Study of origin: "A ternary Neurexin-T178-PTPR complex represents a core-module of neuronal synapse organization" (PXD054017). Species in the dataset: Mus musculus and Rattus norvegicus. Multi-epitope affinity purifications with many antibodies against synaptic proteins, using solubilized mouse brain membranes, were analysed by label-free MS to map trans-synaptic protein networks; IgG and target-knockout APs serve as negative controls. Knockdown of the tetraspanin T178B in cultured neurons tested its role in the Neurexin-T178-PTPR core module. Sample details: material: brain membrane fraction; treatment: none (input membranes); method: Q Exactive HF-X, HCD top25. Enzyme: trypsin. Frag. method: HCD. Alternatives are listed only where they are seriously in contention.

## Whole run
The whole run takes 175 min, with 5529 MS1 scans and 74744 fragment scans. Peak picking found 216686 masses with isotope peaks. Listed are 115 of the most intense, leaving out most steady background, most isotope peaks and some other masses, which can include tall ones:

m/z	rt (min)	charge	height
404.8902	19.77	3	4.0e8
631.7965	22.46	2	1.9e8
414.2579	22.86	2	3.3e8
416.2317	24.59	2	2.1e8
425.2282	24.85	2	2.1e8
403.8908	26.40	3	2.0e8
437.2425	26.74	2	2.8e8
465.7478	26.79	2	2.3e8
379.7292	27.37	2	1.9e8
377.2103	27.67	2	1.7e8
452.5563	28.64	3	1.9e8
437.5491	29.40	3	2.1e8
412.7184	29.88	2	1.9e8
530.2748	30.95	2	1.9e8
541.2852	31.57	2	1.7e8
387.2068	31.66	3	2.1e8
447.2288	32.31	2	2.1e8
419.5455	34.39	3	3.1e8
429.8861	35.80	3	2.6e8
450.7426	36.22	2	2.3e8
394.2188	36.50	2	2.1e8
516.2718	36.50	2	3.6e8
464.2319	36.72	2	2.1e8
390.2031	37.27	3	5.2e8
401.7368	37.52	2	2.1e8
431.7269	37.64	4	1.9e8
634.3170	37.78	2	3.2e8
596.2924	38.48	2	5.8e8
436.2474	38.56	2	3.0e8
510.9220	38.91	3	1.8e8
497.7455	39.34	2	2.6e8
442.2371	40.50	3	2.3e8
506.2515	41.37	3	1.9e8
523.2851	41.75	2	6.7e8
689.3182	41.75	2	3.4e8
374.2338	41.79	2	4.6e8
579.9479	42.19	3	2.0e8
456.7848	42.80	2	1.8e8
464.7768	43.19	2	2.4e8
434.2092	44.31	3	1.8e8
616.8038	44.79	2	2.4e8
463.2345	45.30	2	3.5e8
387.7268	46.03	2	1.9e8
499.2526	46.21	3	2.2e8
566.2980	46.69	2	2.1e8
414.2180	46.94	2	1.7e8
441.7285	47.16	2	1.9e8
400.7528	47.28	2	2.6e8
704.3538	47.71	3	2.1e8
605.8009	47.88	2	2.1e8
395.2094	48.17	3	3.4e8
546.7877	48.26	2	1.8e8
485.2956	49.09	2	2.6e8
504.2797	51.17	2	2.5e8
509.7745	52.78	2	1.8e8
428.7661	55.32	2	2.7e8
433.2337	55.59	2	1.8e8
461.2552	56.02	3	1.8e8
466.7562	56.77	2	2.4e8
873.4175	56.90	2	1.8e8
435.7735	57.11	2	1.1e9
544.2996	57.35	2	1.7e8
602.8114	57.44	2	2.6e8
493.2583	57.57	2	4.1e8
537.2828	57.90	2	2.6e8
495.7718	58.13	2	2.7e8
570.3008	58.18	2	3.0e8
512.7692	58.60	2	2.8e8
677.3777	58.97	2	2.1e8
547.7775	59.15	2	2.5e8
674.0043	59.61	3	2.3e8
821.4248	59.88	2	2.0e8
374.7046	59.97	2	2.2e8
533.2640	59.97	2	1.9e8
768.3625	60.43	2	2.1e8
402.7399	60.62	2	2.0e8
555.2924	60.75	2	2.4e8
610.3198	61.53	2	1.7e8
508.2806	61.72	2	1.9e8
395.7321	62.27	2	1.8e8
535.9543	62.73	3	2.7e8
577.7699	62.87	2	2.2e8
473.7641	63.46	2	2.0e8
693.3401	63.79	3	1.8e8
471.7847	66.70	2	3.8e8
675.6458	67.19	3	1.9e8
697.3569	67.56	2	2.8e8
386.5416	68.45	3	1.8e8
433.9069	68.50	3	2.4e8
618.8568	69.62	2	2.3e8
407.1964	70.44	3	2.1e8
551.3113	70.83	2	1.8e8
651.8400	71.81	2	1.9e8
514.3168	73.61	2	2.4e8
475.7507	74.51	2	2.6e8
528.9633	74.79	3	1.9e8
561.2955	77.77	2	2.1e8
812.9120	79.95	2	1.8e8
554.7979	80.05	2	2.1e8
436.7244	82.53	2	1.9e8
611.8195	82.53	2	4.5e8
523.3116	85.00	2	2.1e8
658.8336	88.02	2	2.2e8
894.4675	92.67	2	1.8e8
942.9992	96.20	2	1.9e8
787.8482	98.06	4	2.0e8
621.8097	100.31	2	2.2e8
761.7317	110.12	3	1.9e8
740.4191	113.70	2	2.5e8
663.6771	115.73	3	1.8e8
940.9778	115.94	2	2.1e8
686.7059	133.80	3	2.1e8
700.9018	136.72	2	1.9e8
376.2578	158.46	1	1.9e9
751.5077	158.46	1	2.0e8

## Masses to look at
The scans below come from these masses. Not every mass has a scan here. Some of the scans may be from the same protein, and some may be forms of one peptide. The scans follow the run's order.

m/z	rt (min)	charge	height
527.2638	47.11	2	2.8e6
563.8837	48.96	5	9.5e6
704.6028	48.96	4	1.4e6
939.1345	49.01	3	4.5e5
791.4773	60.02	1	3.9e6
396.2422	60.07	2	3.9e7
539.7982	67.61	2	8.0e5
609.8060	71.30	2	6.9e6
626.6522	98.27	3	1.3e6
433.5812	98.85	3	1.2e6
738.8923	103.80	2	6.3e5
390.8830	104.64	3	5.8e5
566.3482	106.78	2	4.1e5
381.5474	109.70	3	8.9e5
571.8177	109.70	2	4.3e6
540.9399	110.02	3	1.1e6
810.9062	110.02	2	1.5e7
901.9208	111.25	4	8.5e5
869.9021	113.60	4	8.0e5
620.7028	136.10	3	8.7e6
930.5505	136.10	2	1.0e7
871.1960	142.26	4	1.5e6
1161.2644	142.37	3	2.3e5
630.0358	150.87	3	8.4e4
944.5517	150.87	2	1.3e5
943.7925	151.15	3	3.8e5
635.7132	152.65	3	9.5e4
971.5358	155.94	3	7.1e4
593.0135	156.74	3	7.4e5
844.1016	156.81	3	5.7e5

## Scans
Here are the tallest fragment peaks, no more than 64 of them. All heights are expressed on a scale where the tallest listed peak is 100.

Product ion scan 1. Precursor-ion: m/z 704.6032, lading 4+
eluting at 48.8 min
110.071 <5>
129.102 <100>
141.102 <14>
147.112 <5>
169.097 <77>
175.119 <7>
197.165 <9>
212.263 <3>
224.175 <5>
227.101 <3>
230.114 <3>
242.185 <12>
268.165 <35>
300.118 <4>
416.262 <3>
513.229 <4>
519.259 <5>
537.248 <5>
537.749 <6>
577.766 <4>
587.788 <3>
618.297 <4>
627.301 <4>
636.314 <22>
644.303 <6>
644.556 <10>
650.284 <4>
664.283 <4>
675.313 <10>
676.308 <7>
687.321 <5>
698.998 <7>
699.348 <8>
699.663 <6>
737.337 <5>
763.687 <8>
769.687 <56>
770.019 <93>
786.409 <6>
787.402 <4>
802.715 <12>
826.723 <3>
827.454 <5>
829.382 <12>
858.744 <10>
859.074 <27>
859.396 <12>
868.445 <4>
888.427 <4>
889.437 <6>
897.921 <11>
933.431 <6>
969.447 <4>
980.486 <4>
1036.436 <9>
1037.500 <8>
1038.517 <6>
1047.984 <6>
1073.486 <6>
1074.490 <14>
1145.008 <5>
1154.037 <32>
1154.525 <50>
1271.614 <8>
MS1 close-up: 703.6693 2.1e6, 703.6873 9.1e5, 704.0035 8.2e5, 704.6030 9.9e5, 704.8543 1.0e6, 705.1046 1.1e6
Labelled peaks: imm H = 110.071 | y1+ = 175.119 | b2-H2O+ = 224.175 | internal GTA = 230.114 | b2+ = 242.185 | internal PAV = 268.165 | y3+ = 416.262 | internal PN(deam)GTAA = 513.229 | y10++ = 519.259 | y11++ = 587.788 | y12-H2O++ = 627.301 | y12++ = 636.314 | y26++++ = 644.303 | y26++++ iso1 = 644.556 | y21+++ = 698.998 | b15-H2O++ = 699.348 | y22+++ = 737.337 | y23+++ = 769.687 | y23+++ iso1 = 770.019 | y7+ = 786.409 | y7+ iso1 = 787.402 | y24+++ = 802.715 | y16++ = 829.382 | y26+++ = 858.744 | y26+++ iso1 = 859.074 | y26+++ iso2 = 859.396 | y17++ = 897.921 | y18++ = 933.431 | y9+ = 980.486 | y10+ = 1037.500 | y10+ iso1 = 1038.517 | y21++ = 1047.984 | y23-H2O++ = 1145.008 | y23++ = 1154.037 | y23++ iso1 = 1154.525 | y12+ = 1271.614
Peptide: KIPAVPN(deam)GTAAHGEAEPHGGHSGPELQR (confidence 90%)
Source protein: Sodium-driven chloride bicarbonate exchanger (Slc4a10, Q5DTL9)

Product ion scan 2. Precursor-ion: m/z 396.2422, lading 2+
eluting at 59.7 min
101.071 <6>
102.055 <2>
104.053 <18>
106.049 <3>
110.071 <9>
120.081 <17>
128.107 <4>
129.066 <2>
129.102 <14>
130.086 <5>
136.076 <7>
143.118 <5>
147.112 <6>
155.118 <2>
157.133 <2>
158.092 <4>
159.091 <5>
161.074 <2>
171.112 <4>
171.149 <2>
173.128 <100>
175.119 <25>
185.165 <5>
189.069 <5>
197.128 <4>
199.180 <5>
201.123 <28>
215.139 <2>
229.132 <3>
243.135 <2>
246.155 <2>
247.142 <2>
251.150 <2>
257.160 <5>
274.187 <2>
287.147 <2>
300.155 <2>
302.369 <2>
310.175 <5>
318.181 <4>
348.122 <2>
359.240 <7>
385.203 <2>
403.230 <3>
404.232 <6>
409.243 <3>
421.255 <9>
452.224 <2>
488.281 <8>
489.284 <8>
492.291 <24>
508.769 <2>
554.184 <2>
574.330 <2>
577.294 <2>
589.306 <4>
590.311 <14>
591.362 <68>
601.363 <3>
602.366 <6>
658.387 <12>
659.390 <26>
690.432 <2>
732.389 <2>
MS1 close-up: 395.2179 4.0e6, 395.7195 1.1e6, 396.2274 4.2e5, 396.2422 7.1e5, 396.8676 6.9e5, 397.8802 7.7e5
Labelled peaks: imm F = 120.081 | internal VA-CO = 143.118 | y1-NH3+ = 158.092 | internal VA = 171.112 | a2+ = 173.128 | y1+ = 175.119 | b2+ = 201.123 | internal FV = 247.142 | y2-NH3+ = 257.160 | y2+ = 274.187 | internal VAF = 318.181 | y3-NH3+ = 404.232 | y3+ = 421.255 | y4+ = 492.291 | y5-NH3+ = 574.330 | y5+ = 591.362 | y6+ = 690.432
Peptide: TVVAFVR (confidence 99%)
Source protein: Sodium-driven chloride bicarbonate exchanger (Slc4a10, Q5DTL9)

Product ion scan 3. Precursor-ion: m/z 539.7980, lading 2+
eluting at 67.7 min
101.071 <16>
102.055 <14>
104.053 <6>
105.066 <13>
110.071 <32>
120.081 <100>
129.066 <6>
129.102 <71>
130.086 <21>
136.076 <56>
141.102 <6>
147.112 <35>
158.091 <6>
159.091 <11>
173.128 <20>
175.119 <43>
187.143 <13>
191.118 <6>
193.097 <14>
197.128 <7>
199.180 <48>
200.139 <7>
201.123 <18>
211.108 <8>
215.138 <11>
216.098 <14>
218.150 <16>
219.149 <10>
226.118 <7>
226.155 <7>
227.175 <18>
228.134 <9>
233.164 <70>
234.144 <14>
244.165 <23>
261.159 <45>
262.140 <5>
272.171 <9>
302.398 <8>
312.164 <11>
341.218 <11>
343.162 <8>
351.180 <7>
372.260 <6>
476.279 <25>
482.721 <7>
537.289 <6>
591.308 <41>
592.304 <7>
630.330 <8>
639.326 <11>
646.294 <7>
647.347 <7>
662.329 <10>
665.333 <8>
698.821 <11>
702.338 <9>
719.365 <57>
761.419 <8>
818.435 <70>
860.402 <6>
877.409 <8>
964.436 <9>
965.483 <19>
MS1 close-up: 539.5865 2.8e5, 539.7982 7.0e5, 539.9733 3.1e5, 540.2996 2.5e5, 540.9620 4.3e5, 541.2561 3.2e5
Labelled peaks: imm Q = 101.071 | imm F = 120.081 | y1-NH3+ = 158.091 | internal VT-CO = 173.128 | y1+ = 175.119 | internal VQ-CO = 200.139 | internal VT = 201.123 | internal VQ = 228.134 | a2+ = 233.164 | b2+ = 261.159 | internal VQD = 343.162 | y6-H2O++ = 351.180 | y4+ = 476.279 | y5+ = 591.308 | y5+ iso1 = 592.304 | y6-NH3+ = 702.338 | y6+ = 719.365 | y7+ = 818.435
Peptide: LFVQDVTTR (confidence 95%)
Source protein: Kinesin heavy chain isoform 5A (Kif5a, P33175)

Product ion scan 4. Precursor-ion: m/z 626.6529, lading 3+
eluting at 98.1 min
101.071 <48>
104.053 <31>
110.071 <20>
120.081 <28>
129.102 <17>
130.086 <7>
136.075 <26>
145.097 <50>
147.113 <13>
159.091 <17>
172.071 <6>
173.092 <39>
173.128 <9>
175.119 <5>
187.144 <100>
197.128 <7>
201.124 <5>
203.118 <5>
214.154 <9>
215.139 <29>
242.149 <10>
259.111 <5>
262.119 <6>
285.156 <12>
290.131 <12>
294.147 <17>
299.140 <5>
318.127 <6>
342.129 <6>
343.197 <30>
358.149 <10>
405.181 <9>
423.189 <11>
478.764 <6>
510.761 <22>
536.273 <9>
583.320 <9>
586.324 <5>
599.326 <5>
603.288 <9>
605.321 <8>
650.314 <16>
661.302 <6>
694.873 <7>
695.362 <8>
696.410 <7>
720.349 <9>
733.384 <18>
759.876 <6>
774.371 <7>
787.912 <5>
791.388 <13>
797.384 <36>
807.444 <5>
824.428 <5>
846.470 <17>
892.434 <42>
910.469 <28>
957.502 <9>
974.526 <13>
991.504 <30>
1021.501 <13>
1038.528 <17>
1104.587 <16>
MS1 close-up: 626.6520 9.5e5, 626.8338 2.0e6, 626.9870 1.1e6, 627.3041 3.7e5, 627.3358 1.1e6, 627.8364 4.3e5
Labelled peaks: imm M = 104.053 | y1-H2O+ = 129.102 | y1-NH3+ = 130.086 | a2+ = 145.097 | y1+ = 147.113 | imm W = 159.091 | b2+ = 173.092 | internal GNL = 285.156 | internal WGN = 358.149 | y5+ = 605.321 | y13++ = 694.873 | y6+ = 720.349 | y14++ = 787.912 | y7+ = 791.388 | y8+ = 892.434 | y9+ = 991.504 | y10+ = 1104.587
Peptide: TAMWGNLLVTADNSKEK (confidence 99%)
Source protein: Sodium-driven chloride bicarbonate exchanger (Slc4a10, Q5DTL9)

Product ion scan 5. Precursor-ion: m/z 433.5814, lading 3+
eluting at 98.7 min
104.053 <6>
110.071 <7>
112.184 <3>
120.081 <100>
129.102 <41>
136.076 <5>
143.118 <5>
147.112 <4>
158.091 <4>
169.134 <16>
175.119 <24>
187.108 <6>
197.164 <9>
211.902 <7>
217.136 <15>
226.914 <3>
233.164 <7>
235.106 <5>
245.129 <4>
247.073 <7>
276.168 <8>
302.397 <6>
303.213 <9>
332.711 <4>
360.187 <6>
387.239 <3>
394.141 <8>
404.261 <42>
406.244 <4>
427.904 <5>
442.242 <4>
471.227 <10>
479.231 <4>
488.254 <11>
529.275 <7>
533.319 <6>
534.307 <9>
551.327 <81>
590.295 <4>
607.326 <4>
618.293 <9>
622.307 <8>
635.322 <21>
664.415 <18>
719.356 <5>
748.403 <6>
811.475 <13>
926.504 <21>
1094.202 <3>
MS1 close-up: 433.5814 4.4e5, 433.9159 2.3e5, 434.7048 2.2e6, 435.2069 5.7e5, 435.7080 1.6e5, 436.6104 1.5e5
Labelled peaks: imm M = 104.053 | imm F = 120.081 | y1-NH3+ = 158.091 | y1+ = 175.119 | internal LM-CO = 217.136 | internal LM = 245.129 | internal MD = 247.073 | y4++ = 276.168 | y2+ = 303.213 | y5++ = 332.711 | y3-NH3+ = 387.239 | internal MDF = 394.141 | y3+ = 404.261 | y6++ = 406.244 | precursor-NH3+++ = 427.904 | b4-NH3+ = 471.227 | b4+ = 488.254 | y8++ = 529.275 | y4-H2O+ = 533.319 | y4-NH3+ = 534.307 | y4+ = 551.327 | a5+ = 607.326 | b5-NH3+ = 618.293 | b5+ = 635.322 | y5+ = 664.415 | b6+ = 748.403 | y6+ = 811.475 | y7+ = 926.504
Peptide: KLMDFLFTKR (confidence 99%)
Source protein: Sodium-driven chloride bicarbonate exchanger (Slc4a10, Q5DTL9)

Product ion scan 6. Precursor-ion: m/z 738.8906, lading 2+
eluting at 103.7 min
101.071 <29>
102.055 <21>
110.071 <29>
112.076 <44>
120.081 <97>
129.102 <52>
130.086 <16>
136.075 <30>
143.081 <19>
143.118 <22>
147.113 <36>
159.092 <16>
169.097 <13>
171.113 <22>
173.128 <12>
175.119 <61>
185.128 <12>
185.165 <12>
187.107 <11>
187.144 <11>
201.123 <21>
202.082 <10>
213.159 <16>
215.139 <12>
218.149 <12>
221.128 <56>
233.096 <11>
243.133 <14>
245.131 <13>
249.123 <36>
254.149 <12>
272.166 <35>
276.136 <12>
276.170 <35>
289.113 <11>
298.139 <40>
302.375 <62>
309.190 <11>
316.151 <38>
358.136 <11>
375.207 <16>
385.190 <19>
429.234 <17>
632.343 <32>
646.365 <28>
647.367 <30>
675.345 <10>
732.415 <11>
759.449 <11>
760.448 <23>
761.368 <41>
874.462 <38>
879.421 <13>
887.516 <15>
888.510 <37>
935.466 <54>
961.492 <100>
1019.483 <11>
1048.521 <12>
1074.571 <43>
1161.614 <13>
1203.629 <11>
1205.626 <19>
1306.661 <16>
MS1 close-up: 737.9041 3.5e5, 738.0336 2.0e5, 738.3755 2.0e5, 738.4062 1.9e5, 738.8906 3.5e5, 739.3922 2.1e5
Labelled peaks: imm Q = 101.071 | imm E = 102.055 | a2+ = 143.118 | b2+ = 171.113 | y1+ = 175.119 | b3-H2O+ = 254.149 | b3+ = 272.166 | b4-H2O+ = 385.190 | y7-NH3++ = 429.234 | y5+ = 632.343 | y6+ = 761.368 | y7+ = 874.462 | y8+ = 961.492 | y9+ = 1074.571 | y10+ = 1205.626 | y11+ = 1306.661
Peptide: VATMLSLESELQR (confidence 98%)
Source protein: Kinesin heavy chain isoform 5A (Kif5a, P33175)

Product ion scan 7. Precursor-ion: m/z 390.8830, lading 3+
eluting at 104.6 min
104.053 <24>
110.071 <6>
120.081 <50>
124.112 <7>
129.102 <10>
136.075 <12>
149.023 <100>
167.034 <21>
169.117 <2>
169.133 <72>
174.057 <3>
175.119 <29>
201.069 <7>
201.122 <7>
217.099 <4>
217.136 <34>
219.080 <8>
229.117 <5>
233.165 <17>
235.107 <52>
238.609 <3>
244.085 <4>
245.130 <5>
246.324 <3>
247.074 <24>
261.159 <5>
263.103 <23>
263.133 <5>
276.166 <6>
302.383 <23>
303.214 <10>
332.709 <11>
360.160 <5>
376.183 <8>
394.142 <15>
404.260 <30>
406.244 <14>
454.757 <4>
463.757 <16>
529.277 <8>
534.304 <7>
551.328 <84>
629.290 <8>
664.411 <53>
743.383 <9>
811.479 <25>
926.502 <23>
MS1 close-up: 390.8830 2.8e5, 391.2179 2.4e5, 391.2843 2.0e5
Compared with scan 5, this peptide measures about 128.10 Da lighter. Shared peaks include scan 5's y4+, y4++, y5+, y5++, y6+, y6++, y7+ and y8++. Shifted by that mass: scan 5's b4+ to 360.160 (b3+ here).
Labelled peaks: imm M = 104.053 | imm F = 120.081 | y1+ = 175.119 | a2+ = 217.136 | internal MD-CO = 219.080 | internal FL-CO = 233.165 | internal DF-CO = 235.107 | b2+ = 245.130 | internal MD = 247.074 | internal FL = 261.159 | internal DF = 263.103 | y4++ = 276.166 | y2+ = 303.214 | y5++ = 332.709 | b3+ = 360.160 | internal DFL = 376.183 | internal MDF = 394.142 | y3+ = 404.260 | y6++ = 406.244 | y7-H2O++ = 454.757 | y7++ = 463.757 | y8++ = 529.277 | y4-NH3+ = 534.304 | y4+ = 551.328 | y5+ = 664.411 | y6+ = 811.479 | y7+ = 926.502
Peptide: LMDFLFTKR (confidence 99%)
Source protein: Sodium-driven chloride bicarbonate exchanger (Slc4a10, Q5DTL9)

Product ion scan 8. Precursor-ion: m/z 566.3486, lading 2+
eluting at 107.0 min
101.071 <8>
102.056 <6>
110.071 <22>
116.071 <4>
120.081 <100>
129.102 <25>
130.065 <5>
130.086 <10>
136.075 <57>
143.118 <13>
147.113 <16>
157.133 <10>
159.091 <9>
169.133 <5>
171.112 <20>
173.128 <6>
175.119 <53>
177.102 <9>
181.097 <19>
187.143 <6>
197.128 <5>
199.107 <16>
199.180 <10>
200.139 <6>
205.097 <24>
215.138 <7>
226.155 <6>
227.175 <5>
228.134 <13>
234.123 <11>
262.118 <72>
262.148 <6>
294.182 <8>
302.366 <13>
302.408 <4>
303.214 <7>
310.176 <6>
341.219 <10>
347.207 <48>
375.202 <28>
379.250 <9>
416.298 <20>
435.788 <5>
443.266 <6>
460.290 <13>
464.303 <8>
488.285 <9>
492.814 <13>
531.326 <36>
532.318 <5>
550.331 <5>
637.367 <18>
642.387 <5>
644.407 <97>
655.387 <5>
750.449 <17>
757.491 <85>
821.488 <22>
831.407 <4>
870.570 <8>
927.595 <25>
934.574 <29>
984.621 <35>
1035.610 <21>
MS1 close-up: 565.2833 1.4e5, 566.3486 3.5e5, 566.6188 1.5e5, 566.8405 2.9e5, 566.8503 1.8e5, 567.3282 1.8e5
Labelled peaks: imm F = 120.081 | internal GL-CO = 143.118 | internal GL = 171.112 | y1+ = 175.119 | a2+ = 177.102 | internal LI-CO = 199.180 | b2+ = 205.097 | internal LI = 227.175 | internal GGL = 228.134 | a3+ = 234.123 | b3+ = 262.118 | y2+ = 303.214 | internal GGLI = 341.219 | a4+ = 347.207 | b4+ = 375.202 | y6++ = 379.250 | y3+ = 416.298 | y7++ = 435.788 | a5+ = 460.290 | y8++ = 464.303 | b5+ = 488.285 | y9++ = 492.814 | y4+ = 531.326 | y5+ = 644.407 | y6+ = 757.491 | y7+ = 870.570 | y8+ = 927.595 | y9+ = 984.621
Peptide: FGGLILDIKR (confidence 99%)
Source protein: Sodium-driven chloride bicarbonate exchanger (Slc4a10, Q5DTL9) (or a close relative)

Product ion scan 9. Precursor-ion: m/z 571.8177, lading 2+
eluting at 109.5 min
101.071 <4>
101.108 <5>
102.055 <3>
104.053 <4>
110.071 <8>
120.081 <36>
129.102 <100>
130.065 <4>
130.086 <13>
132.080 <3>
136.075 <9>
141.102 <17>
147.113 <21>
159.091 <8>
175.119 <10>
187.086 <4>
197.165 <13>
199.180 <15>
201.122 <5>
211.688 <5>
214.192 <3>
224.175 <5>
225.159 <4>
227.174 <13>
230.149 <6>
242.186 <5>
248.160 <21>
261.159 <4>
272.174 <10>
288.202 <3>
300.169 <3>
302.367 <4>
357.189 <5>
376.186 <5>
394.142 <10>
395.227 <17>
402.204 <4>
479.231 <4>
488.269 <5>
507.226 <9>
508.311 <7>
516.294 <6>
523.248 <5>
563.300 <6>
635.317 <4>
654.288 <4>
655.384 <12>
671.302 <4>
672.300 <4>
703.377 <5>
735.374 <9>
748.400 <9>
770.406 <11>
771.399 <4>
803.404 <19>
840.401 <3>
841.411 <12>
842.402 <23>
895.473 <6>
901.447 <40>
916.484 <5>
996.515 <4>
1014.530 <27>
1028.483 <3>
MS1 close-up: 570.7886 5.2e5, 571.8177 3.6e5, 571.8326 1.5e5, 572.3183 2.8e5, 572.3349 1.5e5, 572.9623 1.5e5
Relative to scan 5, this peptide measures about 156.10 Da lighter. Shared peaks include scan 5's b5+ and b6+. Moved by the same mass: scan 5's y2+ to 147.113 (y1+ here), y3+ to 248.160 (y2+ here), y4+ to 395.227 (y3+ here), y5+ to 508.311 (y4+ here), y6+ to 655.384 (y5+ here).
Labelled peaks: a1+ = 101.108 | imm M = 104.053 | imm F = 120.081 | y1-H2O+ = 129.102 | y1-NH3+ = 130.086 | y1+ = 147.113 | a2+ = 214.192 | b2-H2O+ = 224.175 | b2-NH3+ = 225.159 | y2-H2O+ = 230.149 | b2+ = 242.186 | y2+ = 248.160 | internal FL = 261.159 | internal DFL = 376.186 | internal MDF = 394.142 | y3+ = 395.227 | internal LMDF = 507.226 | y4+ = 508.311 | internal DFLF = 523.248 | precursor-NH3++ = 563.300 | b5+ = 635.317 | y5+ = 655.384 | b6+ = 748.400 | y6+ = 770.406 | y6+ iso1 = 771.399 | b7+ = 895.473 | y7+ = 901.447 | b8+ = 996.515 | y8+ = 1014.530
Peptide: KLMDFLFTK (confidence 99%)
Source protein: Sodium-driven chloride bicarbonate exchanger (Slc4a10, Q5DTL9)

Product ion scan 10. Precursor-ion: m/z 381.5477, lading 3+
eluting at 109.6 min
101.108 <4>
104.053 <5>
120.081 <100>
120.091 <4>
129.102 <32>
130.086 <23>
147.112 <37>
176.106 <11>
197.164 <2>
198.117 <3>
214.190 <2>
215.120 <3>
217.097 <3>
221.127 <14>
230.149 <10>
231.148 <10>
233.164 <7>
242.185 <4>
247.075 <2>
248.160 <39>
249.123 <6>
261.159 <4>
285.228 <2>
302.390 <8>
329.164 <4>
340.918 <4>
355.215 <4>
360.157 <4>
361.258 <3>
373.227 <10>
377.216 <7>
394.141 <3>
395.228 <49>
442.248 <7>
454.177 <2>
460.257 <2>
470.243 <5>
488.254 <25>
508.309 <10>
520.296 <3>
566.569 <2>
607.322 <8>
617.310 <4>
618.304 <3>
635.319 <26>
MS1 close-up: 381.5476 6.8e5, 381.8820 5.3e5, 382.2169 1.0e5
Same neutral mass as scan 9, at another charge and at about the same time. Recurring here: that scan's b2+, b5+, y1+, y2+, y3+ and y4+.
Labelled peaks: a1+ = 101.108 | imm M = 104.053 | imm F = 120.081 | y1-H2O+ = 129.102 | y1-NH3+ = 130.086 | y1+ = 147.112 | y3++ = 198.117 | a2+ = 214.190 | internal FT-CO = 221.127 | y2-H2O+ = 230.149 | internal FL-CO = 233.164 | b2+ = 242.185 | internal MD = 247.075 | y2+ = 248.160 | internal FT = 249.123 | internal FL = 261.159 | b3-H2O+ = 355.215 | internal LMD = 360.157 | b3+ = 373.227 | y3-H2O+ = 377.216 | internal MDF = 394.141 | y3+ = 395.228 | a4+ = 460.257 | b4-H2O+ = 470.243 | b4+ = 488.254 | y4+ = 508.309 | a5+ = 607.322 | b5-H2O+ = 617.310 | b5-H2O+ iso1 = 618.304 | b5+ = 635.319
Peptide: KLMDFLFTK (confidence 99%)
Source protein: Sodium-driven chloride bicarbonate exchanger (Slc4a10, Q5DTL9)

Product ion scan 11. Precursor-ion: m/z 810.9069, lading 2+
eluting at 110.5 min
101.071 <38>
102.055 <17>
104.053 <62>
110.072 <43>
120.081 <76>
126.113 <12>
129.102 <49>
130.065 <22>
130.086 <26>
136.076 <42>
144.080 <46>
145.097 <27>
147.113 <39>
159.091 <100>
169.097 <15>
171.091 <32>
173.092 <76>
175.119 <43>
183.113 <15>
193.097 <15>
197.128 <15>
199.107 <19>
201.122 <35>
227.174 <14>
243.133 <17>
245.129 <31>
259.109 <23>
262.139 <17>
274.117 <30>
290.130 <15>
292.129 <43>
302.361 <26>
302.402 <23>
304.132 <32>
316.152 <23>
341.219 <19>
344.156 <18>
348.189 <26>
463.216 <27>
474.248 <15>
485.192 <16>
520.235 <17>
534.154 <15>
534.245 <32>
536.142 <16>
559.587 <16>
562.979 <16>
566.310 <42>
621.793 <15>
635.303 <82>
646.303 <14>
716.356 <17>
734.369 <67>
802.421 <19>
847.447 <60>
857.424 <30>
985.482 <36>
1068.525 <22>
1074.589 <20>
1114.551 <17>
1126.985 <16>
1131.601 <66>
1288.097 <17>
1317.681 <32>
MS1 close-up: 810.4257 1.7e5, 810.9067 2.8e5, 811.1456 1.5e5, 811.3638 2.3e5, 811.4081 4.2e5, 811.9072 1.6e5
Relative to scan 4, this peptide measures about 257.14 Da lighter. Shared peaks include that scan's b2+ and y1+. Shifted by that mass: that scan's y5+ to 348.189 (y3+ here), y6+ to 463.216 (y4+ here), y7+ to 534.245 (y5+ here), y8+ to 635.303 (y6+ here), y9+ to 734.369 (y7+ here).
Labelled peaks: imm M = 104.053 | y1-H2O+ = 129.102 | y1-NH3+ = 130.086 | a2+ = 145.097 | y1+ = 147.113 | imm W = 159.091 | b2+ = 173.092 | internal VT-H2O = 183.113 | internal VT = 201.122 | internal LL = 227.174 | b3+ = 304.132 | internal NLL = 341.219 | y3+ = 348.189 | y4+ = 463.216 | y5+ = 534.245 | y11++ = 566.310 | y6+ = 635.303 | y7-H2O+ = 716.356 | y7+ = 734.369 | y8+ = 847.447 | y10+ = 1074.589 | y11+ = 1131.601 | y12+ = 1317.681
Peptide: TAMWGNLLVTADNSK (confidence 99%)
Source protein: Sodium-driven chloride bicarbonate exchanger (Slc4a10, Q5DTL9)

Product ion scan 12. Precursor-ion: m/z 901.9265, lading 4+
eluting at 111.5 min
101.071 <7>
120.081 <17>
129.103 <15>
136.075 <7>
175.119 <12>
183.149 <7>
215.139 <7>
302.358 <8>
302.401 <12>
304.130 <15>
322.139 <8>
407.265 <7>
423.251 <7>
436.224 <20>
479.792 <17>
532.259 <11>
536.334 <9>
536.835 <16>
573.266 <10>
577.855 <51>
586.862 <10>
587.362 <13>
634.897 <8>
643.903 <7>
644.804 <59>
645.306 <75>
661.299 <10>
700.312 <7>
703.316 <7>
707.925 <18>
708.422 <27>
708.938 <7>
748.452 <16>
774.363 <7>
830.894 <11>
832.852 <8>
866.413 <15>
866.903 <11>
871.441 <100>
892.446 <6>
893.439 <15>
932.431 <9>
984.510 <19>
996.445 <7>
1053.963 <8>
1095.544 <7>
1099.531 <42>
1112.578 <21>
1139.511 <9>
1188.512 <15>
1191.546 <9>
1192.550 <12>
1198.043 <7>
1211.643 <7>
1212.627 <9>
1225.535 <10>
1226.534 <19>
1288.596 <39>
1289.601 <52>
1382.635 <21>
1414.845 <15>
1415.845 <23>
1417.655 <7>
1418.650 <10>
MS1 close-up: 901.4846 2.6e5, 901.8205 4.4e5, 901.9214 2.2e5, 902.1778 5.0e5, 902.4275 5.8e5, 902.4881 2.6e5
Labelled peaks: imm Q = 101.071 | imm Y = 136.075 | y1+ = 175.119 | y7++ = 436.224 | y4+ = 532.259 | y5+ = 661.299 | b12-NH3++ = 700.312 | b14++ = 830.894 | b15++ = 866.413 | b15++ iso1 = 866.903 | y7+ = 871.441 | y8+ = 984.510 | b17++ = 996.445 | b18++ = 1053.963 | y9-NH3+ = 1095.544 | y9+ = 1112.578 | b21-H2O++ = 1188.512 | y10+ = 1211.643 | y10+ iso1 = 1212.627
Peptide: KLEDAEKEEEQSMLAMEDEGTVQLPLEGHYR (confidence 90%)
Source protein: Sodium-driven chloride bicarbonate exchanger (Slc4a10, Q5DTL9)

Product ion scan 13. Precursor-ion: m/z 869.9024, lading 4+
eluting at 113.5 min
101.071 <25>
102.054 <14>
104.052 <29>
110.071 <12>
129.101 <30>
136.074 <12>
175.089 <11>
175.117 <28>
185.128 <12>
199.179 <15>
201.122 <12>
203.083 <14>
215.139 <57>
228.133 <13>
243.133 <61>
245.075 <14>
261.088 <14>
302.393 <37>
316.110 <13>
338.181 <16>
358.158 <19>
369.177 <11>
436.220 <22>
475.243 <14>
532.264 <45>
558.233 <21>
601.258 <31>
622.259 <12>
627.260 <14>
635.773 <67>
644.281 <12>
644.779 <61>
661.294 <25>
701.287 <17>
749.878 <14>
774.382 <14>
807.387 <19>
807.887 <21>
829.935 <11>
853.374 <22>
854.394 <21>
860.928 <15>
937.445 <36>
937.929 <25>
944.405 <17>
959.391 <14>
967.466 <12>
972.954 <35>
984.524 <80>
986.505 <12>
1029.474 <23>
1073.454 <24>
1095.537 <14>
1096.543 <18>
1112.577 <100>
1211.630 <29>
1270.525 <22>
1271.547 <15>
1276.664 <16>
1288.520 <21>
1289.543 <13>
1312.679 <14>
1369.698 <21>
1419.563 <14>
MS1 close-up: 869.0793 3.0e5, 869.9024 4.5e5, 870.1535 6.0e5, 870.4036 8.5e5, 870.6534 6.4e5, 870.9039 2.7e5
Against scan 12, this peptide measures about 128.10 Da lighter. The peaks in common include that scan's y1+, y4+, y5+, y7++, y8+, y9+ and y10+.
Labelled peaks: imm Q = 101.071 | imm E = 102.054 | imm M = 104.052 | imm H = 110.071 | imm Y = 136.074 | internal AM-CO = 175.089 | y1+ = 175.117 | internal LA = 185.128 | internal TV = 201.122 | internal AM = 203.083 | a2+ = 215.139 | internal VQ = 228.133 | b2+ = 243.133 | internal ED = 245.075 | internal ME = 261.088 | internal EDA = 316.110 | y2+ = 338.181 | b3+ = 358.158 | y7++ = 436.220 | y3+ = 475.243 | y4+ = 532.264 | b5+ = 558.233 | b10++ = 601.258 | b11-H2O++ = 635.773 | y5-NH3+ = 644.281 | b11++ = 644.779 | y5+ = 661.294 | b12-H2O++ = 701.287 | y13++ = 749.878 | y6+ = 774.382 | y14++ = 807.387 | y14++ iso1 = 807.887 | y7-NH3+ = 854.394 | y16++ = 937.445 | b8+ = 944.405 | y8-NH3+ = 967.466 | y17++ = 972.954 | y8+ = 984.524 | y18++ = 1029.474 | b9+ = 1073.454 | y9-NH3+ = 1095.537 | y9-NH3+ iso1 = 1096.543 | y9+ = 1112.577 | y10+ = 1211.630 | b11-H2O+ = 1270.525 | b11-NH3+ = 1271.547 | b11+ = 1288.520 | b11+ iso1 = 1289.543 | y11+ = 1312.679 | y12+ = 1369.698 | b12+ = 1419.563
Peptide: LEDAEKEEEQSMLAMEDEGTVQLPLEGHYR (confidence 99%)
Source protein: Sodium-driven chloride bicarbonate exchanger (Slc4a10, Q5DTL9)

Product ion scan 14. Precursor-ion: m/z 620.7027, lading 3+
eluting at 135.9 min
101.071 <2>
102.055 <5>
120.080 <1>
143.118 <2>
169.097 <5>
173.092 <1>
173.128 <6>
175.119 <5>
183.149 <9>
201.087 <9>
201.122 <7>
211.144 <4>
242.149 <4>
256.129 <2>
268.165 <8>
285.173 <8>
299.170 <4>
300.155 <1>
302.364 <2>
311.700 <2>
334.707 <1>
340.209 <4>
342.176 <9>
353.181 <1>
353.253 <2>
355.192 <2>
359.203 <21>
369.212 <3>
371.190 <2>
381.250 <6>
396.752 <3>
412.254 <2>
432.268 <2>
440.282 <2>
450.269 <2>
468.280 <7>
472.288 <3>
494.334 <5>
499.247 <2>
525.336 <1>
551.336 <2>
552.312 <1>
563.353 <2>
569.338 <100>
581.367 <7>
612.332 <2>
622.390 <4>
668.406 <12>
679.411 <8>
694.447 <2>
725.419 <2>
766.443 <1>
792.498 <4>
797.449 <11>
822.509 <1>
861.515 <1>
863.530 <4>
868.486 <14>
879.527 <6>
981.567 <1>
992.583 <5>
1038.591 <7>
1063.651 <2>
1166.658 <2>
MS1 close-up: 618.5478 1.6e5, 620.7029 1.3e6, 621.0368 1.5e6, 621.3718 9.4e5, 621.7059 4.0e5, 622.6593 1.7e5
Labelled peaks: imm Q = 101.071 | imm E = 102.055 | internal PA = 169.097 | internal AE-CO = 173.092 | a2+ = 173.128 | y1+ = 175.119 | internal PI-CO = 183.149 | internal AE = 201.087 | b2+ = 201.122 | internal PI = 211.144 | internal LQ = 242.149 | internal SPA = 256.129 | internal PAV = 268.165 | y5++ = 285.173 | internal LQG = 299.170 | internal AEV = 300.155 | y6++ = 334.707 | y3-NH3+ = 342.176 | internal SPAV = 355.192 | y3+ = 359.203 | b4+ = 369.212 | internal GLAE = 371.190 | internal PAVL = 381.250 | internal LLQG = 412.254 | a5+ = 440.282 | b5-H2O+ = 450.269 | b5+ = 468.280 | y4+ = 472.288 | internal PAVLL = 494.334 | y5-NH3+ = 552.312 | b6-H2O+ = 563.353 | y5+ = 569.338 | b6+ = 581.367 | internal PAVLLQ = 622.390 | y6+ = 668.406 | b7+ = 694.447 | y7+ = 797.449 | b8+ = 822.509 | b9-H2O+ = 861.515 | y8+ = 868.486 | b9+ = 879.527 | y9+ = 981.567 | y10+ = 1038.591 | b11+ = 1063.651 | y11+ = 1166.658
Peptide: LSPAVLLQGLAEVPIPSR (confidence 99%)
Source protein: Sodium-driven chloride bicarbonate exchanger (Slc4a10, Q5DTL9)

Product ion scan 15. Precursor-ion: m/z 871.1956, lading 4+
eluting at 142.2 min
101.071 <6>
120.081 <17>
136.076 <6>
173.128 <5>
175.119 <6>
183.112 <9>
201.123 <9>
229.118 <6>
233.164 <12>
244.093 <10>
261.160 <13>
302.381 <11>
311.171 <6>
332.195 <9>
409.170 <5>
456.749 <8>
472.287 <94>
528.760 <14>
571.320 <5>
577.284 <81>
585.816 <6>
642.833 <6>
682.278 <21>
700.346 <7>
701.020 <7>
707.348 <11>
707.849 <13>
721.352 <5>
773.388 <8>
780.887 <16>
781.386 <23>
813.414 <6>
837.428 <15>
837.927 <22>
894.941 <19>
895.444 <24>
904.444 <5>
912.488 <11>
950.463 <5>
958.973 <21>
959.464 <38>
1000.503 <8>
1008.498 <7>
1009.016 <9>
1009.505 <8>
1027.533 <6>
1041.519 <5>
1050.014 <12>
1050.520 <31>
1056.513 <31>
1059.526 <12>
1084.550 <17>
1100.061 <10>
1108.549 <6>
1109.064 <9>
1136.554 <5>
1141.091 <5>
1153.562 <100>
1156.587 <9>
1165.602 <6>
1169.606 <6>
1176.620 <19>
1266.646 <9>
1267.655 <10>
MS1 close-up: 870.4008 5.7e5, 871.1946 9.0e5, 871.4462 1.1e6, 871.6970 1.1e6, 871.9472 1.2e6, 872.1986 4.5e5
Labelled peaks: imm Q = 101.071 | imm F = 120.081 | internal VT-CO = 173.128 | y1+ = 175.119 | b2-NH3+ = 183.112 | internal VT = 201.123 | internal DL = 229.118 | internal FL-CO = 233.164 | internal DQ = 244.093 | internal FL = 261.160 | b8++ = 456.749 | y4+ = 472.287 | y10++ = 577.284 | b12++ = 642.833 | internal PPGEWD = 682.278 | b6+ = 700.346 | b13++ = 707.348 | b13++ iso1 = 707.849 | y6+ = 773.388 | b14++ = 780.887 | b14++ iso1 = 781.386 | b7+ = 813.414 | b15++ = 837.428 | b15++ iso1 = 837.927 | b16++ = 894.941 | b8-NH3+ = 895.444 | b8+ = 912.488 | b17-NH3++ = 950.463 | b17++ = 958.973 | y8+ = 959.464 | b18++ = 1008.498 | b18++ iso1 = 1009.016 | b18++ iso2 = 1009.505 | b19-H2O++ = 1050.014 | b19-NH3++ = 1050.520 | b20-NH3++ = 1100.061 | b20++ = 1108.549 | b20++ iso1 = 1109.064 | y10-NH3+ = 1136.554 | y10+ = 1153.562 | b21-NH3++ = 1156.587 | b11+ = 1169.606 | y11+ = 1266.646 | b12-NH3+ = 1267.655
Peptide: AKDRNDLVSGIDEFLDQVTVLPPGEWDPSIR (confidence 99%)
Source protein: Sodium-driven chloride bicarbonate exchanger (Slc4a10, Q5DTL9)

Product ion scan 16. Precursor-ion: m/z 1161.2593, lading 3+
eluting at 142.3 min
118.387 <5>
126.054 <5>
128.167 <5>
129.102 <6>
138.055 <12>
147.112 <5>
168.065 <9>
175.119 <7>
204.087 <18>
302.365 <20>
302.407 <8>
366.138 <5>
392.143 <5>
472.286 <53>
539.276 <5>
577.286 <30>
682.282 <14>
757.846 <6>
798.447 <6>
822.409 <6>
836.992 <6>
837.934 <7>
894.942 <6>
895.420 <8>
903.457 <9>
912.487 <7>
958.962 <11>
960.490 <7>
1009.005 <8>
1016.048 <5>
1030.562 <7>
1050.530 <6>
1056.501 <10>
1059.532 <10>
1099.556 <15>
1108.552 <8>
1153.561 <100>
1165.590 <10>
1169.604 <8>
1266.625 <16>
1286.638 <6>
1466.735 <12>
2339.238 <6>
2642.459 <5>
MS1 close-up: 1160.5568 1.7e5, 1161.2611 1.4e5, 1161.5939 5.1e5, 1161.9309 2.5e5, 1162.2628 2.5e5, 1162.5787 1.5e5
Same neutral mass as scan 15, at another charge and at about the same time. Recurring here: scan 15's b16++, b17++, b20++, y1+, y4+, y10+, y10++ and y11+.
Labelled peaks: y1+ = 175.119 | internal DEF = 392.143 | y4+ = 472.286 | y10++ = 577.286 | internal PPGEWD = 682.282 | b16++ = 894.942 | b8+ = 912.487 | b17++ = 958.962 | b19-NH3++ = 1050.530 | y9+ = 1056.501 | y19++ = 1099.556 | b20++ = 1108.552 | y10+ = 1153.561 | b11+ = 1169.604 | y11+ = 1266.625 | y13+ = 1466.735
Peptide: AKDRNDLVSGIDEFLDQVTVLPPGEWDPSIR (confidence 90%)
Source protein: Sodium-driven chloride bicarbonate exchanger (Slc4a10, Q5DTL9)

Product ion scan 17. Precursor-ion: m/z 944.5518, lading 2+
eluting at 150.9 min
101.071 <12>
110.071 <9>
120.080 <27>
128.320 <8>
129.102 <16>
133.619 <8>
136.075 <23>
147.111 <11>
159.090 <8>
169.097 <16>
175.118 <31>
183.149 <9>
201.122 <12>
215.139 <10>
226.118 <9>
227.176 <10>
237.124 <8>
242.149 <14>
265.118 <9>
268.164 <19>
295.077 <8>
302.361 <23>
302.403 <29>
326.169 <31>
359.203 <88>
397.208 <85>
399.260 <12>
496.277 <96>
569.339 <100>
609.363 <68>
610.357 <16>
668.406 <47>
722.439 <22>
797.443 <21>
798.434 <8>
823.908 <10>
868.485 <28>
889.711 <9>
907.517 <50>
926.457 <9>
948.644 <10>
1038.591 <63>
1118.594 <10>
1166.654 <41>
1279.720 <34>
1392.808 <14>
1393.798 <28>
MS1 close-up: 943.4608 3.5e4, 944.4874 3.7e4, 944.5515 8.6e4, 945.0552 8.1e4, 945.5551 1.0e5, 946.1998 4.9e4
Against scan 14, the neutral mass is about 28.00 Da heavier. The peaks in common include that scan's y1+, y3+, y5+, y6+, y7+, y8+, y10+ and y11+. Moved by the same mass: scan 14's b4+ to 397.208, b5+ to 496.277, b6+ to 609.363, b7+ to 722.439, b9+ to 907.517.
Labelled peaks: imm Q = 101.071 | internal PA = 169.097 | y1+ = 175.118 | a2+ = 201.122 | internal LL = 227.176 | internal LQ = 242.149 | internal PAV = 268.164 | b3+ = 326.169 | y3+ = 359.203 | b4+ = 397.208 | b5+ = 496.277 | y5+ = 569.339 | b6+ = 609.363 | b6+ iso1 = 610.357 | y6+ = 668.406 | b7+ = 722.439 | y7+ = 797.443 | y7+ iso1 = 798.434 | y8+ = 868.485 | b9+ = 907.517 | y10+ = 1038.591 | y11+ = 1166.654 | y12+ = 1279.720 | y13+ = 1392.808
Peptide: (fo)-LSPAVLLQGLAEVPIPSR (confidence 85%)
Source protein: Sodium-driven chloride bicarbonate exchanger (Slc4a10, Q5DTL9)

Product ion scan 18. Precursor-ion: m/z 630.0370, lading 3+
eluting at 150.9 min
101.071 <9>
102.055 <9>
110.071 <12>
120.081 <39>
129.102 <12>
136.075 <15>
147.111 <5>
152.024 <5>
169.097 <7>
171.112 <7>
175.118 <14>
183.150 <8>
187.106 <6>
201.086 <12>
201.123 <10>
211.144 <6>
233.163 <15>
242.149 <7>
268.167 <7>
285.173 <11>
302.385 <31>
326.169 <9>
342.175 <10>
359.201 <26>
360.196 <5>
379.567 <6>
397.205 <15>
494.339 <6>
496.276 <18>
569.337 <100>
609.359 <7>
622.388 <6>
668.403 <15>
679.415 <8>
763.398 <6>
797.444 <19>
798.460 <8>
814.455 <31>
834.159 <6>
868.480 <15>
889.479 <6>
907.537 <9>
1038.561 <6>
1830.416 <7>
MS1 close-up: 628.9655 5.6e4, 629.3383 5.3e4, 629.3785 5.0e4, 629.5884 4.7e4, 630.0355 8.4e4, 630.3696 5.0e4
Same neutral mass as scan 17, in a different charge state and at about the same time. Recurring here: that scan's b5+, b6+, y1+, y3+, y5+, y6+, y7+ and y8+.
Labelled peaks: imm Q = 101.071 | imm E = 102.055 | internal PA = 169.097 | internal AV = 171.112 | y1+ = 175.118 | internal PI-CO = 183.150 | internal AE = 201.086 | a2+ = 201.123 | internal PI = 211.144 | internal LQ = 242.149 | internal PAV = 268.167 | y5++ = 285.173 | b3+ = 326.169 | y3-NH3+ = 342.175 | y3+ = 359.201 | b4+ = 397.205 | b5+ = 496.276 | y5+ = 569.337 | b6+ = 609.359 | internal PAVLLQ = 622.388 | y6+ = 668.403 | y7+ = 797.444 | y7+ iso1 = 798.460 | y8+ = 868.480
Peptide: (fo)-LSPAVLLQGLAEVPIPSR (confidence 70%); LS(fo)PAVLLQGLAEVPIPSR (confidence 10%)
Source protein: Sodium-driven chloride bicarbonate exchanger (Slc4a10, Q5DTL9), if the peptide is right

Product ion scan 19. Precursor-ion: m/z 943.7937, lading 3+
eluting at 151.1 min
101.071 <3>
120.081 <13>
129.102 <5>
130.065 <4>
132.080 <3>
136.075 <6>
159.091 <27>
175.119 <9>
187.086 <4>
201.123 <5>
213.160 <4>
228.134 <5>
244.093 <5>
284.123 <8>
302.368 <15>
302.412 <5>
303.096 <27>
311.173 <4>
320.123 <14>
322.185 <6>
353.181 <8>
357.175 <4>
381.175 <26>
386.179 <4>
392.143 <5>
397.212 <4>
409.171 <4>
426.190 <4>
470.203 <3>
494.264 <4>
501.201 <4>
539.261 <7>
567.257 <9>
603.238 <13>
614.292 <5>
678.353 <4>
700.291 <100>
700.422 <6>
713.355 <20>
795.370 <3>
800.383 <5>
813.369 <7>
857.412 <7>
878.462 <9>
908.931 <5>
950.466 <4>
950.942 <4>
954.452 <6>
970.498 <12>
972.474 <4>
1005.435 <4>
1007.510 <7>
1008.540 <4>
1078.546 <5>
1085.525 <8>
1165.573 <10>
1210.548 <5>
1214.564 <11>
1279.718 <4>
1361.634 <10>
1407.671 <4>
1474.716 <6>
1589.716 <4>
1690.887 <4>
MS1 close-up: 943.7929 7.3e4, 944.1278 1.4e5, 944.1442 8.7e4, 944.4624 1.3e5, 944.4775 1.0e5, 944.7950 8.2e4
Labelled peaks: imm Q = 101.071 | imm F = 120.081 | imm W = 159.091 | internal VT = 201.123 | internal LV = 213.160 | internal QV = 228.134 | internal DQ = 244.093 | internal PGE = 284.123 | y2+ = 320.123 | b6++ = 357.175 | internal PPGE = 381.175 | b3+ = 386.179 | internal DEF = 392.143 | internal PGEW = 470.203 | b4+ = 501.201 | internal PPGEW = 567.257 | y5+ = 603.238 | b5+ = 614.292 | y6+ = 700.291 | b6+ = 713.355 | b14++ = 795.370 | b7+ = 800.383 | y7+ = 813.369 | b8+ = 857.412 | b16++ = 908.931 | b17-H2O++ = 950.466 | b17-NH3++ = 950.942 | b9+ = 970.498 | b10+ = 1085.525 | b11+ = 1214.564 | b12+ = 1361.634 | b13+ = 1474.716 | b14+ = 1589.716
Peptide: DRNDLVSGIDEFLDQVTVLPPGEWD (confidence 99%)
Source protein: Sodium-driven chloride bicarbonate exchanger (Slc4a10, Q5DTL9)

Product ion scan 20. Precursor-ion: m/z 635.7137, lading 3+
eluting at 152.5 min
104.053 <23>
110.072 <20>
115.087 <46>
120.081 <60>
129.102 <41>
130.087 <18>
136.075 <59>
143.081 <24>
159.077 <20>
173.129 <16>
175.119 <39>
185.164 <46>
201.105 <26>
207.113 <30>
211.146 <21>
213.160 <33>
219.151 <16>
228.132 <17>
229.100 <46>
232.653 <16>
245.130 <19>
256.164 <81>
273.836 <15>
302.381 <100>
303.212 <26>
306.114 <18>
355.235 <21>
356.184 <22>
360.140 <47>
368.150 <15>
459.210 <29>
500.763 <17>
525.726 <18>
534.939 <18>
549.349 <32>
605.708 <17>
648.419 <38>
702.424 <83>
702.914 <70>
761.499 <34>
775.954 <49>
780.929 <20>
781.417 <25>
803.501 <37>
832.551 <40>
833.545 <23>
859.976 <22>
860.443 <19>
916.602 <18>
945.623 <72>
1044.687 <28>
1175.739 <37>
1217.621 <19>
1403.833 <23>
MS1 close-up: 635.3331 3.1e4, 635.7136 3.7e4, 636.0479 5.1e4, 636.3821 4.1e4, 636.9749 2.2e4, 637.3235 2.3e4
Labelled peaks: imm M = 104.053 | a2+ = 115.087 | imm F = 120.081 | y1-H2O+ = 129.102 | y1-NH3+ = 130.087 | b2+ = 143.081 | internal IV-CO = 185.164 | internal PM-CO = 201.105 | internal IV = 213.160 | internal PM = 229.100 | internal FP = 245.130 | b3+ = 256.164 | y2+ = 303.212 | b4+ = 355.235 | internal PMM = 360.140 | internal PMMV = 459.210 | y4+ = 549.349 | y5+ = 648.419 | y12++ = 702.424 | y12++ iso1 = 702.914 | y6+ = 761.499 | y13++ = 775.954 | y7+ = 832.551 | y7+ iso1 = 833.545 | y8+ = 945.623 | y9+ = 1044.687 | y10+ = 1175.739 | y12+ = 1403.833
Peptide: AAIVFPMMVLALVFVRK (confidence 99%)
Source protein: Sodium-driven chloride bicarbonate exchanger (Slc4a10, Q5DTL9) (or a close relative)

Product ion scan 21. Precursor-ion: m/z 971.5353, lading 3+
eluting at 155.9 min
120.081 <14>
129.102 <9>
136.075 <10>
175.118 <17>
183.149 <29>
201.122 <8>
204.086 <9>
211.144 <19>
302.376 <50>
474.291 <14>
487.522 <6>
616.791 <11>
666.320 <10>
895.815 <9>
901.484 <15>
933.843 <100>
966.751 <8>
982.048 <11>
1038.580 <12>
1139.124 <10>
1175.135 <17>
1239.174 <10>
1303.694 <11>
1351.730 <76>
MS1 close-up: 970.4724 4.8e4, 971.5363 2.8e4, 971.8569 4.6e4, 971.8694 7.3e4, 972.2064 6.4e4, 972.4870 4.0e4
Labelled peaks: imm F = 120.081 | y1+ = 175.118 | a2+ = 183.149 | internal TV = 201.122 | b2+ = 211.144 | y8++ = 474.291 | y25+++ = 901.484 | y26+++ = 933.843 | y17++ = 982.048 | y18++ = 1038.580 | y20++ = 1139.124 | y22++ = 1239.174 | y25++ = 1351.730
Peptide: IPPGAEASNILVGELEFLDRTVVAFVR (confidence 90%)
Source protein: Sodium-driven chloride bicarbonate exchanger (Slc4a10, Q5DTL9)

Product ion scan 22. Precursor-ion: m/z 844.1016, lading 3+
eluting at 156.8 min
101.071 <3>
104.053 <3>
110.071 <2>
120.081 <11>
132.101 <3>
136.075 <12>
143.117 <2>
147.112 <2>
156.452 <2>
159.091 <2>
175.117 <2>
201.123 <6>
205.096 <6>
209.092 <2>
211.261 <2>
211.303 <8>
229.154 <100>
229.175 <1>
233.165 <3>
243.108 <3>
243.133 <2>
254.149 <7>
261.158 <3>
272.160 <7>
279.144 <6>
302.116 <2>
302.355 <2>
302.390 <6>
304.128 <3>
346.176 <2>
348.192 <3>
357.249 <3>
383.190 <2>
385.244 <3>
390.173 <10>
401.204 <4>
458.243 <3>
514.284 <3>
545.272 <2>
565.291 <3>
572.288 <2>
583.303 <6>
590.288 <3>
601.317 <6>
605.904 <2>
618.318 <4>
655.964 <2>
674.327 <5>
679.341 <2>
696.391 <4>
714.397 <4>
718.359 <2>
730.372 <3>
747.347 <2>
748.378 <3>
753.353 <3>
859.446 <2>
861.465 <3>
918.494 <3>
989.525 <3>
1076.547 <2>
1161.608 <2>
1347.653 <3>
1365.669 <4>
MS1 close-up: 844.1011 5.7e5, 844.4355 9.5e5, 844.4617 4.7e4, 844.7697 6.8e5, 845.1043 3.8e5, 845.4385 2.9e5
Labelled peaks: imm Q = 101.071 | imm M = 104.053 | imm F = 120.081 | y1+ = 132.101 | imm Y = 136.075 | b2+ = 201.123 | internal FG = 205.096 | y2+ = 229.154 | internal LF-CO = 233.165 | internal GGQ = 243.108 | internal IE = 243.133 | b3-H2O+ = 254.149 | internal LF = 261.158 | b3+ = 272.160 | internal SLF = 348.192 | a4+ = 357.249 | b4+ = 385.244 | internal FGGQ = 390.173 | internal SAIE = 401.204 | b5+ = 514.284 | b6-H2O+ = 583.303 | b6+ = 601.317 | y6+ = 618.318 | b7-H2O+ = 696.391 | b7+ = 714.397 | b8+ = 861.465 | b9+ = 918.494 | b10+ = 989.525 | b11+ = 1076.547 | b14-H2O+ = 1347.653 | b14+ = 1365.669
Peptide: ISAIESLFGASMTGIAYSLFGGQPL (confidence 99%)
Source protein: Sodium-driven chloride bicarbonate exchanger (Slc4a10, Q5DTL9)

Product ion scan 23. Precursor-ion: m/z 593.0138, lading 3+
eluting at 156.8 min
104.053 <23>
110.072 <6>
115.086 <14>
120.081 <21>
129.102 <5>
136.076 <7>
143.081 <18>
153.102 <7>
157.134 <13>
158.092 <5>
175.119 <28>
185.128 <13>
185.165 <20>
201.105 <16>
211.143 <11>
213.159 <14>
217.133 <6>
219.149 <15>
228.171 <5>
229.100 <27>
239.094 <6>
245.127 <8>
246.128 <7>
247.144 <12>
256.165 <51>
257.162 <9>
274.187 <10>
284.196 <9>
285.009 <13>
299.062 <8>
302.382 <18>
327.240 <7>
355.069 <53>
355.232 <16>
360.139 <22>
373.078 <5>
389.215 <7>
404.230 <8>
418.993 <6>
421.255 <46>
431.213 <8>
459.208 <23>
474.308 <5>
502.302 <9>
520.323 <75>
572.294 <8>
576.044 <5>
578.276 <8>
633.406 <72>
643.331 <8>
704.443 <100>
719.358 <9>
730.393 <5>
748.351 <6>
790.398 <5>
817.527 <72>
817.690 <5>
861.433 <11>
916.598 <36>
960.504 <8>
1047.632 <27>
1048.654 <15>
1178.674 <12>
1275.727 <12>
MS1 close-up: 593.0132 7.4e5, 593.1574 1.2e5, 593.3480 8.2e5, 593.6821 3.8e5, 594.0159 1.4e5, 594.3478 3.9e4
Relative to scan 20, the neutral mass is about 128.10 Da lighter. The peaks in common include that scan's b2+, b3+ and b4+. Moved by the same mass: that scan's y2+ to 175.119 (y1+ here), y4+ to 421.255 (y3+ here), y5+ to 520.323 (y4+ here), y6+ to 633.406 (y5+ here), y7+ to 704.443 (y6+ here).
Labelled peaks: imm M = 104.053 | a2+ = 115.086 | imm F = 120.081 | b2+ = 143.081 | internal AI-CO = 157.134 | y1-NH3+ = 158.092 | y1+ = 175.119 | internal AI = 185.128 | internal IV-CO = 185.165 | internal PM-CO = 201.105 | internal IV = 213.159 | internal FP-CO = 217.133 | internal VF-CO = 219.149 | a3+ = 228.171 | internal PM = 229.100 | internal FP = 245.127 | internal VF = 247.144 | b3+ = 256.165 | y2-NH3+ = 257.162 | y2+ = 274.187 | internal AIV = 284.196 | a4+ = 327.240 | b4+ = 355.232 | internal PMM = 360.139 | y3-NH3+ = 404.230 | y3+ = 421.255 | internal PMMV = 459.208 | a5+ = 474.308 | b5+ = 502.302 | y4+ = 520.323 | internal PMMVL = 572.294 | y5+ = 633.406 | internal PMMVLA = 643.331 | y6+ = 704.443 | b7+ = 730.393 | y7+ = 817.527 | b8+ = 861.433 | y8+ = 916.598 | b9+ = 960.504 | y9+ = 1047.632 | y10+ = 1178.674 | y11+ = 1275.727
Peptide: AAIVFPMMVLALVFVR (confidence 99%)
Source protein: Sodium-driven chloride bicarbonate exchanger (Slc4a10, Q5DTL9) (or a close relative)

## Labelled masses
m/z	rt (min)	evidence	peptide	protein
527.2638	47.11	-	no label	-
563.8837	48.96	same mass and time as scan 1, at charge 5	KIPAVPN(deam)GTAAHGEAEPHGGHSGPELQR	Slc4a10
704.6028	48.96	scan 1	KIPAVPN(deam)GTAAHGEAEPHGGHSGPELQR	Slc4a10
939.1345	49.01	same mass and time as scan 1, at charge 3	KIPAVPN(deam)GTAAHGEAEPHGGHSGPELQR	Slc4a10
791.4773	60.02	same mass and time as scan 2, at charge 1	TVVAFVR	Slc4a10
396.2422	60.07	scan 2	TVVAFVR	Slc4a10
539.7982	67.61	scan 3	LFVQDVTTR	Kif5a
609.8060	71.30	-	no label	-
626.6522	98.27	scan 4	TAMWGNLLVTADNSKEK	Slc4a10
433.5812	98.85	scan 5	KLMDFLFTKR	Slc4a10
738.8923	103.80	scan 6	VATMLSLESELQR	Kif5a
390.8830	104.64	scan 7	LMDFLFTKR	Slc4a10
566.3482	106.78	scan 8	FGGLILDIKR	Slc4a10 (or a close relative)
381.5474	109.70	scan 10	KLMDFLFTK	Slc4a10
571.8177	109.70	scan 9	KLMDFLFTK	Slc4a10
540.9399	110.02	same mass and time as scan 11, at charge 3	TAMWGNLLVTADNSK	Slc4a10
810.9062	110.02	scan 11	TAMWGNLLVTADNSK	Slc4a10
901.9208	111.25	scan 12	KLEDAEKEEEQSMLAMEDEGTVQLPLEGHYR	Slc4a10
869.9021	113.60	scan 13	LEDAEKEEEQSMLAMEDEGTVQLPLEGHYR	Slc4a10
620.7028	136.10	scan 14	LSPAVLLQGLAEVPIPSR	Slc4a10
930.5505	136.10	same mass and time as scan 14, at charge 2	LSPAVLLQGLAEVPIPSR	Slc4a10
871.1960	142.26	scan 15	AKDRNDLVSGIDEFLDQVTVLPPGEWDPSIR	Slc4a10
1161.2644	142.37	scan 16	AKDRNDLVSGIDEFLDQVTVLPPGEWDPSIR	Slc4a10
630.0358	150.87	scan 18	(fo)-LSPAVLLQGLAEVPIPSR (uncertain)	Slc4a10, if the peptide is right
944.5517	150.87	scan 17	(fo)-LSPAVLLQGLAEVPIPSR	Slc4a10
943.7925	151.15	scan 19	DRNDLVSGIDEFLDQVTVLPPGEWD	Slc4a10
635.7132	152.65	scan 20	AAIVFPMMVLALVFVRK	Slc4a10 (or a close relative)
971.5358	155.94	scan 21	IPPGAEASNILVGELEFLDRTVVAFVR	Slc4a10
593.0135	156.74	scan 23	AAIVFPMMVLALVFVR	Slc4a10 (or a close relative)
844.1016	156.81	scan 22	ISAIESLFGASMTGIAYSLFGGQPL	Slc4a10

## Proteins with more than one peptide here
- Scans 1, 2, 4, 5, 7, 8, 9, 10, 11, 12, 13, 14, 15, 16, 17, 19, 20, 21, 22 and 23: 17 peptides of Sodium-driven chloride bicarbonate exchanger (Slc4a10, Q5DTL9). These scans cover residues 325-369, 407-437, 451-478, 483-492, 539-563, 1005-1030, 1046-1076 and 1091-1107 of its 1118 residues. 3 of the peptides could also come from a close relative. Scan 18 may belong here too.
- Scans 3 and 6: 2 peptides of Kinesin heavy chain isoform 5A (Kif5a, P33175). These scans cover residues 523-535 and 800-808 of its 1027 residues.